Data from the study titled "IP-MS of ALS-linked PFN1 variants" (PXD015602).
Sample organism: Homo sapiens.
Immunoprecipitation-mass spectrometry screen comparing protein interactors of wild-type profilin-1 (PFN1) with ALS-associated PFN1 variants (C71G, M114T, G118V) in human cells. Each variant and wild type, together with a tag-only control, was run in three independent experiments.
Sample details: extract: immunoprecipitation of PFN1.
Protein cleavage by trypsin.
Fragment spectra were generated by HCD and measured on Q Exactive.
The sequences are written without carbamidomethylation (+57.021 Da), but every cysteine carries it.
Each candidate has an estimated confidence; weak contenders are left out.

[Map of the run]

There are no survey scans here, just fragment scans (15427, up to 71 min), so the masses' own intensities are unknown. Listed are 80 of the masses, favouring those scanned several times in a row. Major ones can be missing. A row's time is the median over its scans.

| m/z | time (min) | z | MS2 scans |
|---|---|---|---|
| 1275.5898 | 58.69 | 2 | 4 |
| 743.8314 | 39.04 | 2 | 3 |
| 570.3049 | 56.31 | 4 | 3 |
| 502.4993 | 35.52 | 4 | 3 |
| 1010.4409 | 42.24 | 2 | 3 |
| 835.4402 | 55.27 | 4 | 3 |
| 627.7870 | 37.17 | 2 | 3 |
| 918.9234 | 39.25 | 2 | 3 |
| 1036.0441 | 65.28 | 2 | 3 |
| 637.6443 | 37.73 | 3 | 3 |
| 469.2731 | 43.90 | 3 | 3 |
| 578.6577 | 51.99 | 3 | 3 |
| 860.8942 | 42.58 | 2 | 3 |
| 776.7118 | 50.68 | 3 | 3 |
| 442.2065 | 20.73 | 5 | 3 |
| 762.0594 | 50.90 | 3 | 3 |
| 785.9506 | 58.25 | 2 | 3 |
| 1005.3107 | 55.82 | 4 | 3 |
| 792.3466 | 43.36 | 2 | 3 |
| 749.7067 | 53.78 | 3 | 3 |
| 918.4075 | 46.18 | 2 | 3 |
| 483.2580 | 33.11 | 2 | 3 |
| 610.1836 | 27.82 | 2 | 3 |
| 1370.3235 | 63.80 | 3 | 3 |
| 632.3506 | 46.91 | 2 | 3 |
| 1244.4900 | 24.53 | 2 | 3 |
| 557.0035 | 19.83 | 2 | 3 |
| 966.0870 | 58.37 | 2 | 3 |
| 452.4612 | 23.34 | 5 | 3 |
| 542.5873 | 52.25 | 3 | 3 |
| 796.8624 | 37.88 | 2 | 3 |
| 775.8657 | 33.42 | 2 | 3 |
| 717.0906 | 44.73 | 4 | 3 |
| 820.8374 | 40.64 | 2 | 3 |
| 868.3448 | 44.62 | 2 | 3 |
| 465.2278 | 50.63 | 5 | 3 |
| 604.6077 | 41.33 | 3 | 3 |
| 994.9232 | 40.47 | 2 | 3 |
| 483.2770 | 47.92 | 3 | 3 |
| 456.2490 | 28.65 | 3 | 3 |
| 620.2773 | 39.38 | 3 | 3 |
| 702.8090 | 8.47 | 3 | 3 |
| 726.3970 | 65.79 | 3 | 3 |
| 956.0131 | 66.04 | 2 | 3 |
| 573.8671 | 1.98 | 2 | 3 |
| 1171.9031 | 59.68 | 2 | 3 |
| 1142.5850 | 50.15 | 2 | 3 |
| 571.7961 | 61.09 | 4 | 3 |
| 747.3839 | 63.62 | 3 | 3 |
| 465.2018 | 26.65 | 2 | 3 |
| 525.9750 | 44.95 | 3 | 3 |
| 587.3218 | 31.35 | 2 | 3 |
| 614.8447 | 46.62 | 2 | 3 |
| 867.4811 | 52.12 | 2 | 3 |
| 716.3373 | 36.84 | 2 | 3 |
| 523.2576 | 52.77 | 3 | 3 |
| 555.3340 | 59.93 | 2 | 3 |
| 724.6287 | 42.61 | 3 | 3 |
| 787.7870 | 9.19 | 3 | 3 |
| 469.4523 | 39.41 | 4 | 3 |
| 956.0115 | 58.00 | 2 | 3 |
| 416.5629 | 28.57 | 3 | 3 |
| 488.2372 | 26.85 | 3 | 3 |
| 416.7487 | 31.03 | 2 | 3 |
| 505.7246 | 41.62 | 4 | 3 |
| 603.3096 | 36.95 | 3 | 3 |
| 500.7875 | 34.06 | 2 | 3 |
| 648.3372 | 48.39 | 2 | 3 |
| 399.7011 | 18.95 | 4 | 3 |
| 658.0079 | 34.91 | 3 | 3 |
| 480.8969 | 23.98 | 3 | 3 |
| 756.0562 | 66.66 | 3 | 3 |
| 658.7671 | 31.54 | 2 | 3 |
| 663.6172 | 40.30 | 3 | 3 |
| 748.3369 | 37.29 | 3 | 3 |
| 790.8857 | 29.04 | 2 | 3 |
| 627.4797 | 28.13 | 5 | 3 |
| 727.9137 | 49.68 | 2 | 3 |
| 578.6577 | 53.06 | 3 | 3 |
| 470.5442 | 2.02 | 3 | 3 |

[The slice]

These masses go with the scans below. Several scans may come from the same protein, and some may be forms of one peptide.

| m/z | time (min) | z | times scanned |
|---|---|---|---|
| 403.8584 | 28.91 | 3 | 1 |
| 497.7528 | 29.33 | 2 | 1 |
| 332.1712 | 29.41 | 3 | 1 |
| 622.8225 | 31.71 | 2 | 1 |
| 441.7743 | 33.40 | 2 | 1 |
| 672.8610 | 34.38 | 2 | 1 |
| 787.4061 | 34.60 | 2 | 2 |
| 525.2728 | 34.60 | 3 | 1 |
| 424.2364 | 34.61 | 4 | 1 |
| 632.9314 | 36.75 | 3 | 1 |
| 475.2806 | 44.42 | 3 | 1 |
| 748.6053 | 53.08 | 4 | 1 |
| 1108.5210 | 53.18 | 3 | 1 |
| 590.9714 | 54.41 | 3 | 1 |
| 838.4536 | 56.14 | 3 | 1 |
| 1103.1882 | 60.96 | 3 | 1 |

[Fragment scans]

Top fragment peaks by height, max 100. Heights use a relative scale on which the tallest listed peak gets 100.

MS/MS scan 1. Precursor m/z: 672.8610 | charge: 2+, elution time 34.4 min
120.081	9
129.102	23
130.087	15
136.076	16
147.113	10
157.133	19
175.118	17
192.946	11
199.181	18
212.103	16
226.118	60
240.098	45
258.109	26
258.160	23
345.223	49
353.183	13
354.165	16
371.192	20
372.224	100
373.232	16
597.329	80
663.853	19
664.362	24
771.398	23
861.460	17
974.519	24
Candidate: QELITYPQPQK
Certainty: 99%
Runners-up: none
Protein: RNA-binding protein 6 (RBM6, P78332)
Marked peaks: 129.102 -> y1-H2O | 130.087 -> y1-NH3 | 136.076 -> imm Y | 147.113 -> y1 | 226.118 -> internal PQ | 240.098 -> b2-H2O | 258.109 -> b2 | 353.183 -> b3-H2O | 354.165 -> b3-NH3 | 371.192 -> b3 | 372.224 -> y3 | 597.329 -> y5 | 663.853 -> precursor-H2O^2 | 974.519 -> y8

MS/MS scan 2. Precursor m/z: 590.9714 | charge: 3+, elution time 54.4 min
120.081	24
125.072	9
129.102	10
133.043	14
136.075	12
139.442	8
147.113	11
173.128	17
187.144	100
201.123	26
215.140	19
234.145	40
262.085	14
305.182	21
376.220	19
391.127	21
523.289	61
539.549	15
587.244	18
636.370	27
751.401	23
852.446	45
Candidate: TLCTELTVTDIFAASK isolated at M+1
Certainty: 99%
Runners-up: none
Protein: Interleukin-4 (IL4, P05112)
Marked peaks: 120.081 -> imm F | 129.102 -> y1-H2O | 133.043 -> imm C(cam) | 147.113 -> y1 | 173.128 -> internal TV-CO | 187.144 -> a2 | 201.123 -> internal TV | 215.140 -> b2 | 234.145 -> y2 | 262.085 -> internal CT | 305.182 -> y3 | 376.220 -> y4 | 391.127 -> internal CTE | 523.289 -> y5 | 587.244 -> b5-H2O | 636.370 -> y6 | 751.401 -> y7 | 852.446 -> y8

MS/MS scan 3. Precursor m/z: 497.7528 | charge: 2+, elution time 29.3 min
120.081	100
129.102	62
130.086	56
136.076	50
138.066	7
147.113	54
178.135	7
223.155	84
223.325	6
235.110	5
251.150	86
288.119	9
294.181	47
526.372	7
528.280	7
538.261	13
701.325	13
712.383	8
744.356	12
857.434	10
Candidate: HLTDAYFK
Certainty: 99%
Runners-up: none
Protein: Large ribosomal subunit protein eL6 (RPL6, Q02878)
Marked peaks: 120.081 -> imm F | 129.102 -> y1-H2O | 130.086 -> y1-NH3 | 136.076 -> imm Y | 147.113 -> y1 | 223.155 -> a2 | 235.110 -> internal AY | 251.150 -> b2 | 288.119 -> internal TDA | 294.181 -> y2 | 528.280 -> y4 | 538.261 -> b5 | 701.325 -> b6 | 744.356 -> y6 | 857.434 -> y7

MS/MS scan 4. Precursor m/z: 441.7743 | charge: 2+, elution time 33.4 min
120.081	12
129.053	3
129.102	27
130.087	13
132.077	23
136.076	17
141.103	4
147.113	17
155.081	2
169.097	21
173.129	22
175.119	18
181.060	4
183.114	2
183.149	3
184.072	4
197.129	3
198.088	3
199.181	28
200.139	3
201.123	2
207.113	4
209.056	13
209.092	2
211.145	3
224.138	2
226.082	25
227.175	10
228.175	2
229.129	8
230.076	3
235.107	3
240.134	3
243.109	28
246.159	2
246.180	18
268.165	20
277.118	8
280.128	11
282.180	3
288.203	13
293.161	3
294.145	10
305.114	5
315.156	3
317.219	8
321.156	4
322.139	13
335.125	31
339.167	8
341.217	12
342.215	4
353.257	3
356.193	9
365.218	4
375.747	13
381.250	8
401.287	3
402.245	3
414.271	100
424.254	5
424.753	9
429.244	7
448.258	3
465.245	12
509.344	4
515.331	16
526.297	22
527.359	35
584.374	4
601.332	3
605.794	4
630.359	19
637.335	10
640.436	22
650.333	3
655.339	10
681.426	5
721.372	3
Candidate: NQLLPAVK
Certainty: 99%
Runners-up: none
Protein: CCR4-NOT transcription complex subunit 10 (CNOT10, Q9H9A5)
Marked peaks: 129.102 -> y1-H2O | 130.087 -> y1-NH3 | 147.113 -> y1 | 226.082 -> b2-NH3 | 243.109 -> b2 | 246.180 -> y2 | 268.165 -> internal PAV | 282.180 -> internal LPA | 317.219 -> y3 | 339.167 -> b3-NH3 | 356.193 -> b3 | 381.250 -> internal LPAV | 414.271 -> y4 | 527.359 -> y5 | 640.436 -> y6

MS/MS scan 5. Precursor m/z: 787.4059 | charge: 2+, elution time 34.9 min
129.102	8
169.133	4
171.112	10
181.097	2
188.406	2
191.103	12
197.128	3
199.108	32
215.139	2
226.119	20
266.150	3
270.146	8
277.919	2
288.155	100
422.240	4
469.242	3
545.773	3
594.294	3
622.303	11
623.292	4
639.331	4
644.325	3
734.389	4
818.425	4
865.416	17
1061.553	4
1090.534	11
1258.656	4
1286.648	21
Candidate: GGKPEPPAMPQPVPTA
Certainty: 90%
Runners-up: none
Protein: Small ribosomal subunit protein uS3 (RPS3, P23396)
Marked peaks: 169.133 -> internal PV-CO | 171.112 -> internal PT-CO | 181.097 -> internal PT-H2O | 191.103 -> y2 | 197.128 -> internal PV | 199.108 -> internal PT | 226.119 -> b3-NH3 | 266.150 -> internal PPA | 270.146 -> y3-H2O | 288.155 -> y3 | 422.240 -> internal PQPV | 469.242 -> b5 | 545.773 -> b11^2 | 594.294 -> b12^2 | 622.303 -> internal PPAMPQ | 734.389 -> b8 | 865.416 -> b9 | 1090.534 -> b11 | 1258.656 -> a13 | 1286.648 -> b13

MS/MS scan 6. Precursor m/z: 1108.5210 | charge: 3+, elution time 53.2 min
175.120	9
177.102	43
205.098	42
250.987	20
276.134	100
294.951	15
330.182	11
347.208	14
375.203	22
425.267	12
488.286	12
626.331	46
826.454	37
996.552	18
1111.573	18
Candidate: GFAVLEYETAEM[Oxidation]AEEAQQQADGLSLGGSHLR
Certainty: 90%
Runners-up: none
Protein: Isoform 2 of Ribonucleoprotein PTB-binding 1 (RAVER1, Q8IY67-2) (or a close relative)
Marked peaks: 175.120 -> y1 | 177.102 -> a2 | 205.098 -> b2 | 276.134 -> b3 | 347.208 -> a4 | 375.203 -> b4 | 425.267 -> y3 | 488.286 -> b5 | 626.331 -> y6 | 826.454 -> y8 | 996.552 -> y10 | 1111.573 -> y11

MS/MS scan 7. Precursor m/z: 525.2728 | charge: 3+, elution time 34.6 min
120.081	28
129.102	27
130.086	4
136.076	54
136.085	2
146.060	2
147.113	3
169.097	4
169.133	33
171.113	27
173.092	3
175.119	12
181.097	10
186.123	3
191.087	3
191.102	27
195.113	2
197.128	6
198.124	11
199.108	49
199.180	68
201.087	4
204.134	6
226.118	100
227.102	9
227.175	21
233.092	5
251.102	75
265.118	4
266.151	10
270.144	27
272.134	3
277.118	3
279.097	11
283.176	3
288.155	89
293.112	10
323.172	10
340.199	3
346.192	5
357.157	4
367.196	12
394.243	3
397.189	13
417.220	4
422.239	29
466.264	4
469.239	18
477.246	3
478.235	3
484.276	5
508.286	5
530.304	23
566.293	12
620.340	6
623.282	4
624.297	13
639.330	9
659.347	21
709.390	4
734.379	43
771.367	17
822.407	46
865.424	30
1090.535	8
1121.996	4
The same neutral mass as scan 5, at another charge and at about the same time. Recurring here: scan 5's b5, b8, b9, b11, y2 and y3.
Candidate: GGKPEPPAMPQPVPTA
Certainty: 99%
Runners-up: none
Protein: Small ribosomal subunit protein uS3 (RPS3, P23396)
Marked peaks: 173.092 -> y2-H2O | 191.102 -> y2 | 226.118 -> b3-NH3 | 266.151 -> internal PPA | 270.144 -> y3-H2O | 283.176 -> internal GKP | 288.155 -> y3 | 323.172 -> b4-NH3 | 340.199 -> b4 | 357.157 -> internal MPQ | 397.189 -> internal PPAM | 422.239 -> internal PQPV | 466.264 -> y5-H2O | 469.239 -> b5 | 484.276 -> y5 | 566.293 -> b6 | 620.340 -> internal PQPVPT | 623.282 -> internal PEPPAM | 709.390 -> y7 | 734.379 -> b8 | 865.424 -> b9 | 1090.535 -> b11
Apparently also in the isolation window: LLYEIQNR (2+), giving 175.119 -> y1 | 227.175 -> b2 | 417.220 -> y3 | 530.304 -> y4 | 659.347 -> y5 | 822.407 -> y6

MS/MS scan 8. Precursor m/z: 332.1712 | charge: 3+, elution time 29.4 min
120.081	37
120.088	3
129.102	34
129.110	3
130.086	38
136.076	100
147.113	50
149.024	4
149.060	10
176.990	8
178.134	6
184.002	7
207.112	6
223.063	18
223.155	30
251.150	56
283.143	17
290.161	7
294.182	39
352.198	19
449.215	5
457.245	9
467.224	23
The same neutral mass as scan 3, in a different charge state and at about the same time. The peaks in common include that scan's b2, y1 and y2.
Candidate: HLTDAYFK
Certainty: 99%
Runners-up: none
Protein: Large ribosomal subunit protein eL6 (RPL6, Q02878)
Marked peaks: 120.081 -> imm F | 129.102 -> y1-H2O | 130.086 -> y1-NH3 | 136.076 -> imm Y | 147.113 -> y1 | 223.155 -> a2 | 251.150 -> b2 | 294.182 -> y2 | 352.198 -> b3 | 449.215 -> b4-H2O | 457.245 -> y3 | 467.224 -> b4

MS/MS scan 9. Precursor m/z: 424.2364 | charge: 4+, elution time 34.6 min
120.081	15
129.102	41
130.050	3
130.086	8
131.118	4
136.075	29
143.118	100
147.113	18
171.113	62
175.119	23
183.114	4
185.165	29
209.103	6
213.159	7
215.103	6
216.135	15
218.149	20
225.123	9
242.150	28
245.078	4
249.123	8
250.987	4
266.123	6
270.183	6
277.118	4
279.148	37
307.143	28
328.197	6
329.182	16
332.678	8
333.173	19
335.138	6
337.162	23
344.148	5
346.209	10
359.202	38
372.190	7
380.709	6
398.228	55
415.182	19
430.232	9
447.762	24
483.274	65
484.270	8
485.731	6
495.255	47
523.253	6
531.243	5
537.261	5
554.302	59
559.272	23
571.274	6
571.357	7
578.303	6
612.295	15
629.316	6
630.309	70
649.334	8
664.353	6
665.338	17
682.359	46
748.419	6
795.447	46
Candidate: SKVDEAVAVLQAHQAK
Certainty: 99%
Runners-up: none
Protein: Polyadenylate-binding protein 1 (PABPC1, P11940) (or a close relative)
Marked peaks: 129.102 -> y1-H2O | 130.086 -> y1-NH3 | 143.118 -> internal AV-CO | 147.113 -> y1 | 171.113 -> internal AV | 185.165 -> internal VL-CO | 209.103 -> internal AH | 213.159 -> internal VL | 215.103 -> internal VD | 216.135 -> b2 | 218.149 -> y2 | 242.150 -> internal LQ | 245.078 -> internal DE | 266.123 -> internal HQ | 270.183 -> internal VAV | 307.143 -> b6-NH3^2 | 328.197 -> y3-H2O | 329.182 -> y3-NH3 | 333.173 -> y6-NH3^2 | 337.162 -> internal QAH | 344.148 -> internal VDE | 346.209 -> y3 | 398.228 -> y7^2 | 415.182 -> internal VDEA | 430.232 -> b4 | 447.762 -> y8^2 | 483.274 -> y4 | 554.302 -> y5 | 559.272 -> b5 | 612.295 -> b6-H2O | 630.309 -> b6 | 665.338 -> y6-NH3 | 682.359 -> y6 | 795.447 -> y7

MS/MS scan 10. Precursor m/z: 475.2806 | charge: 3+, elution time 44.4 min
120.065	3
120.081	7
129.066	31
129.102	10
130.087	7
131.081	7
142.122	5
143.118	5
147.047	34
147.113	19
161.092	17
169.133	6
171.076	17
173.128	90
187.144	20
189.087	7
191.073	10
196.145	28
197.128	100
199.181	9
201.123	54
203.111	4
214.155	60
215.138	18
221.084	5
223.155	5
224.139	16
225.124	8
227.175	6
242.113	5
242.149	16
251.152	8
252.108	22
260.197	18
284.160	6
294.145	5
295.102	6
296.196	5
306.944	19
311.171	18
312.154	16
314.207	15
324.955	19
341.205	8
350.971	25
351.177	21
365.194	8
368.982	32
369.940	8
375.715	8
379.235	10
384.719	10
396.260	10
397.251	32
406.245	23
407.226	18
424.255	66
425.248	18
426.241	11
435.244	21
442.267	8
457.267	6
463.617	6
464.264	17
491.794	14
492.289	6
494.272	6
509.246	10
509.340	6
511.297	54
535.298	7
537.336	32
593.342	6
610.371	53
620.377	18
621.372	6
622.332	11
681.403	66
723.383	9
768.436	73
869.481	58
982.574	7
Candidate: QISLLTSAVNHLK
Certainty: 99%
Runners-up: none
Protein: EF-hand calcium-binding domain-containing protein 14 (EFCAB14, O75071)
Marked peaks: 129.102 -> y1-H2O | 130.087 -> y1-NH3 | 147.113 -> y1 | 161.092 -> internal TS-CO | 171.076 -> internal TS-H2O | 173.128 -> internal IS-CO | 187.144 -> internal LT-CO | 189.087 -> internal TS | 197.128 -> internal LT-H2O | 199.181 -> internal LL-CO | 201.123 -> internal IS | 214.155 -> a2 | 215.138 -> internal LT | 223.155 -> internal HL-CO | 224.139 -> b2-H2O | 225.124 -> b2-NH3 | 227.175 -> internal LL | 242.149 -> b2 | 251.152 -> internal HL | 252.108 -> internal NH | 260.197 -> y2 | 296.196 -> internal ISL-H2O | 311.171 -> b3-H2O | 312.154 -> b3-NH3 | 314.207 -> internal ISL | 341.205 -> y6^2 | 351.177 -> internal VNH | 365.194 -> internal NHL | 375.715 -> y7-H2O^2 | 384.719 -> y7^2 | 397.251 -> y3 | 424.255 -> b4-H2O | 426.241 -> y8-H2O^2 | 435.244 -> y8^2 | 442.267 -> b4 | 464.264 -> internal VNHL | 491.794 -> y9^2 | 494.272 -> y4-NH3 | 511.297 -> y4 | 537.336 -> b5-H2O | 593.342 -> y5-NH3 | 610.371 -> y5 | 681.403 -> y6 | 768.436 -> y7 | 869.481 -> y8 | 982.574 -> y9

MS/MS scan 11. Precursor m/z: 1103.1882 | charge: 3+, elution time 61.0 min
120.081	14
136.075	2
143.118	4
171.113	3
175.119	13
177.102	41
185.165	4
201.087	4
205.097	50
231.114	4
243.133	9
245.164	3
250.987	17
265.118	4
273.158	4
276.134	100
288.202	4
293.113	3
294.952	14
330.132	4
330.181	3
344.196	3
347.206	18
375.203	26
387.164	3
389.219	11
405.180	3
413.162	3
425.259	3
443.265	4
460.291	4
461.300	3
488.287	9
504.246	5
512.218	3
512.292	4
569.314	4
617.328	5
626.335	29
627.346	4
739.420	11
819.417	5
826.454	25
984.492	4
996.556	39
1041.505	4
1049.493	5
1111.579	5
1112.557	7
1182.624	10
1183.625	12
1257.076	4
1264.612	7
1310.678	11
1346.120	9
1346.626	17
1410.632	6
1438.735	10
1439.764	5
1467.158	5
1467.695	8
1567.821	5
Compared with scan 6, the neutral mass is about 16.00 Da lighter. The peaks in common include scan 6's b4, b5, y1, y3, y6, y8, y10 and y11.
Candidate: GFAVLEYETAEMAEEAQQQADGLSLGGSHLR
Certainty: 99%
Runners-up: none
Protein: Isoform 2 of Ribonucleoprotein PTB-binding 1 (RAVER1, Q8IY67-2) (or a close relative)
Marked peaks: 120.081 -> imm F | 136.075 -> imm Y | 143.118 -> internal AV-CO | 171.113 -> internal AV | 175.119 -> y1 | 177.102 -> a2 | 201.087 -> internal AE | 205.097 -> b2 | 243.133 -> internal LE | 265.118 -> internal EY-CO | 276.134 -> b3 | 288.202 -> y2 | 293.113 -> internal EY | 347.206 -> a4 | 375.203 -> b4 | 425.259 -> y3 | 460.291 -> a5 | 488.287 -> b5 | 512.292 -> y4 | 569.314 -> y5 | 617.328 -> b6 | 626.335 -> y6 | 739.420 -> y7 | 819.417 -> y16^2 | 826.454 -> y8 | 996.556 -> y10 | 1049.493 -> y20^2 | 1111.579 -> y11 | 1182.624 -> y12 | 1183.625 -> y12 iso1 | 1310.678 -> y13 | 1346.120 -> y25^2 | 1346.626 -> y25^2 iso1 | 1410.632 -> y26^2 | 1438.735 -> y14 | 1467.158 -> y27^2

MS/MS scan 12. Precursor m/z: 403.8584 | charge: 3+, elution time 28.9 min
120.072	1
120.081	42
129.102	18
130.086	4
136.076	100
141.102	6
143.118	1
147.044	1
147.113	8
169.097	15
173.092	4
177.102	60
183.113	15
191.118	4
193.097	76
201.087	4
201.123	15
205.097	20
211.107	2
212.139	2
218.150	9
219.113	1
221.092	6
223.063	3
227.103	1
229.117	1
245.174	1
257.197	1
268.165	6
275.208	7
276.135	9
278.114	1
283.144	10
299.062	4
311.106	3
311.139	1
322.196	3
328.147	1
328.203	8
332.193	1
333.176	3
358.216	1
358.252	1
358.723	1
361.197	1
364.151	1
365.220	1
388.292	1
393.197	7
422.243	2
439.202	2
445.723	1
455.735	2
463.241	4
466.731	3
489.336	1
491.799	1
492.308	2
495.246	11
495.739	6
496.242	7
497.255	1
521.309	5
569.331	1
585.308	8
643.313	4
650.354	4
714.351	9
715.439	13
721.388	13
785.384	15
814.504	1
Candidate: GYGFAEYM[Oxidation]KK
Certainty: 99%
Runners-up: none
Protein: Isoform 2 of Ribonucleoprotein PTB-binding 1 (RAVER1, Q8IY67-2) (or a close relative)
Marked peaks: 120.081 -> imm F | 129.102 -> y1-H2O | 130.086 -> y1-NH3 | 136.076 -> imm Y | 147.113 -> y1 | 173.092 -> internal AE-CO | 177.102 -> internal GF-CO | 191.118 -> internal FA-CO | 193.097 -> a2 | 201.087 -> internal AE | 205.097 -> internal GF | 219.113 -> internal FA | 221.092 -> b2 | 257.197 -> y2-H2O | 275.208 -> y2 | 276.135 -> internal GFA | 278.114 -> b3 | 311.106 -> internal YM[Oxidation] | 361.197 -> y6-CH4SO^2 | 364.151 -> internal AEY | 393.197 -> y6^2 | 422.243 -> y3 | 439.202 -> internal YM[Oxidation]K | 463.241 -> y8-CH4SO^2 | 466.731 -> y7^2 | 495.246 -> y8^2 | 521.309 -> y4-CH4SO | 585.308 -> y4 | 650.354 -> y5-CH4SO | 714.351 -> y5 | 721.388 -> y6-CH4SO | 785.384 -> y6
Apparently also in the isolation window: EVPAVPETLKK (3+), giving 229.117 -> b2 | 388.292 -> y3 | 489.336 -> y4 | 715.439 -> y6 | 814.504 -> y7

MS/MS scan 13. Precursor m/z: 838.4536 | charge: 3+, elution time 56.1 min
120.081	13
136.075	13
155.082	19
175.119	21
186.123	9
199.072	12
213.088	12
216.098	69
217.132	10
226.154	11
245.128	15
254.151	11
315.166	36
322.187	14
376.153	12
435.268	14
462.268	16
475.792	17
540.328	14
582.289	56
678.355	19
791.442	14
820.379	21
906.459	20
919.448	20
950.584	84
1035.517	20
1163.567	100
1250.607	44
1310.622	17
Candidate: AAQLRPISLPGVSSTEDLQDLFR
Certainty: 90%
Runners-up: none
Protein: EF-hand calcium-binding domain-containing protein 14 (EFCAB14, O75071)
Marked peaks: 120.081 -> imm F | 175.119 -> y1 | 254.151 -> internal PGV | 322.187 -> y2 | 435.268 -> y3 | 475.792 -> b9^2 | 540.328 -> b5 | 678.355 -> y5 | 791.442 -> y6 | 906.459 -> y7 | 950.584 -> b9 | 1035.517 -> y8 | 1310.622 -> y11

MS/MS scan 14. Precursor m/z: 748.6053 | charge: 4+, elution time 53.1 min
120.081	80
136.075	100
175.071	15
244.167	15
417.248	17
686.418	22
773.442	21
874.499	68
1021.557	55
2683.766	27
Candidate: SSGGSGGGPLSHFYSGSPTSYFTSGLQAGLK
Certainty: 60%
Runners-up: none
Protein: Isoform 2 of Ribonucleoprotein PTB-binding 1 (RAVER1, Q8IY67-2), if the peptide is right
Marked peaks: 120.081 -> imm F | 136.075 -> imm Y | 175.071 -> b2 | 686.418 -> y7 | 773.442 -> y8 | 874.499 -> y9 | 1021.557 -> y10

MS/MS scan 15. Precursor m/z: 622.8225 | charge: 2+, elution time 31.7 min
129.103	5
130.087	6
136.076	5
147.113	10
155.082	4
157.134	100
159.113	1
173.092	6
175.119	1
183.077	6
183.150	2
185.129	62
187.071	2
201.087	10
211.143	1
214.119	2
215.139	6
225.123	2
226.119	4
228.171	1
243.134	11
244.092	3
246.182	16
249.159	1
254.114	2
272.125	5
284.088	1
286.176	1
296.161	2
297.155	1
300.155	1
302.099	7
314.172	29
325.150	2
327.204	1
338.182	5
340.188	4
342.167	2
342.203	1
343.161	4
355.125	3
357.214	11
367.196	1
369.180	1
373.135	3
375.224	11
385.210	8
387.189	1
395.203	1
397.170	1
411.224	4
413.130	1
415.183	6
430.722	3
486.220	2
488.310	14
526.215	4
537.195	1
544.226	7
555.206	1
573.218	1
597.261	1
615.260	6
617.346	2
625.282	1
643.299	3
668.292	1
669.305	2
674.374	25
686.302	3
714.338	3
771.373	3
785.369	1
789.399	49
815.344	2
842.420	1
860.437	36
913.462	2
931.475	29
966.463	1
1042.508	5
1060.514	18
Candidate: ALEAAN[Deamidated]GELEVK
Certainty: 99%
Runners-up: none
Protein: Keratin, type I cytoskeletal 19 (KRT19, P08727) (or a close relative)
Marked peaks: 129.103 -> y1-H2O | 130.087 -> y1-NH3 | 147.113 -> y1 | 157.134 -> a2 | 173.092 -> internal EA-CO | 183.077 -> internal EA-H2O | 185.129 -> b2 | 187.071 -> internal AN[Deamidated] | 201.087 -> internal EA | 215.139 -> internal LE-CO | 225.123 -> internal LE-H2O | 228.171 -> y2-H2O | 243.134 -> internal LE | 244.092 -> internal AN[Deamidated]G | 246.182 -> y2 | 254.114 -> internal EAA-H2O | 272.125 -> internal EAA | 284.088 -> internal N[Deamidated]GE-H2O | 286.176 -> a3 | 296.161 -> b3-H2O | 300.155 -> internal GEL | 302.099 -> internal N[Deamidated]GE | 314.172 -> b3 | 342.203 -> internal LEV | 357.214 -> y3-H2O | 367.196 -> b4-H2O | 373.135 -> internal AN[Deamidated]GE | 375.224 -> y3 | 385.210 -> b4 | 395.203 -> y7^2 | 415.183 -> internal N[Deamidated]GEL | 430.722 -> y8^2 | 488.310 -> y4 | 617.346 -> y5 | 674.374 -> y6 | 789.399 -> y7 | 842.420 -> y8-H2O | 860.437 -> y8 | 913.462 -> y9-H2O | 931.475 -> y9 | 1042.508 -> y10-H2O | 1060.514 -> y10

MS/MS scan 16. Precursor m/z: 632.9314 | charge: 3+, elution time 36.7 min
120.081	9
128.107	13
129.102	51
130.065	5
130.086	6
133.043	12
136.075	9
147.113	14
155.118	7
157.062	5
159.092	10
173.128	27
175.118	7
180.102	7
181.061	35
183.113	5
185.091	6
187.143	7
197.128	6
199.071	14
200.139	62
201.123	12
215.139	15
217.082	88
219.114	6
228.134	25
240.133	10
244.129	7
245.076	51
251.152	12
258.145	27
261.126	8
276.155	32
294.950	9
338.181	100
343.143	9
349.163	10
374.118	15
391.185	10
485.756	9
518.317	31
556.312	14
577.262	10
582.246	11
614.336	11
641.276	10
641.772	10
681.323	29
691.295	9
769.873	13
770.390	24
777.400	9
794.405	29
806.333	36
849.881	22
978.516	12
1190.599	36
Candidate: DEELEKDTMDNWDEK
Certainty: 99%
Runners-up: none
Protein: Zinc finger CCCH domain-containing protein 15 (ZC3H15, Q8WU90)
Marked peaks: 129.102 -> y1-H2O | 130.086 -> y1-NH3 | 147.113 -> y1 | 159.092 -> imm W | 217.082 -> a2 | 245.076 -> b2 | 258.145 -> y2-H2O | 276.155 -> y2 | 374.118 -> b3 | 391.185 -> y3 | 577.262 -> y4 | 641.276 -> y10^2 | 641.772 -> y10^2 iso1 | 806.333 -> y6

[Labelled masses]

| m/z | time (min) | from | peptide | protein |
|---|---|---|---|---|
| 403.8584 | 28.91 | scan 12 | GYGFAEYM[Oxidation]KK | RAVER1 (or a close relative) |
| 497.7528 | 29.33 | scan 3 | HLTDAYFK | RPL6 |
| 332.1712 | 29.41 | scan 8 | HLTDAYFK | RPL6 |
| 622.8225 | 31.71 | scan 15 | ALEAAN[Deamidated]GELEVK | KRT19 (or a close relative) |
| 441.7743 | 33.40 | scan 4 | NQLLPAVK | CNOT10 |
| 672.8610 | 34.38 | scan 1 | QELITYPQPQK | RBM6 |
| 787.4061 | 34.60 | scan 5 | GGKPEPPAMPQPVPTA | RPS3 |
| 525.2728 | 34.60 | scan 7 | GGKPEPPAMPQPVPTA | RPS3 |
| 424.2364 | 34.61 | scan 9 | SKVDEAVAVLQAHQAK | PABPC1 (or a close relative) |
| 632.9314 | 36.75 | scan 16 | DEELEKDTMDNWDEK | ZC3H15 |
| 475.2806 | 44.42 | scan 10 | QISLLTSAVNHLK | EFCAB14 |
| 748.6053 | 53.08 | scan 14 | SSGGSGGGPLSHFYSGSPTSYFTSGLQAGLK (uncertain) | RAVER1, if the peptide is right |
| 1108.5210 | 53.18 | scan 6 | GFAVLEYETAEM[Oxidation]AEEAQQQADGLSLGGSHLR | RAVER1 (or a close relative) |
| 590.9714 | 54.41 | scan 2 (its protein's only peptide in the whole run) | TLCTELTVTDIFAASK isolated at M+1 | IL4 (rests on one peptide) |
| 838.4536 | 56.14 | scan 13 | AAQLRPISLPGVSSTEDLQDLFR | EFCAB14 |
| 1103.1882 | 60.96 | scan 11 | GFAVLEYETAEMAEEAQQQADGLSLGGSHLR | RAVER1 (or a close relative) |

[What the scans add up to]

- Scans 6, 11 and 12: 2 peptides of Isoform 2 of Ribonucleoprotein PTB-binding 1 (RAVER1, Q8IY67-2). These scans cover residues 174-183 and 263-293 of its 739 residues. Each could also come from a close relative. Scan 14 may belong here too.
- Scans 10 and 13: 2 peptides of EF-hand calcium-binding domain-containing protein 14 (EFCAB14, O75071). These scans cover residues 160-172 and 422-444 of its 495 residues.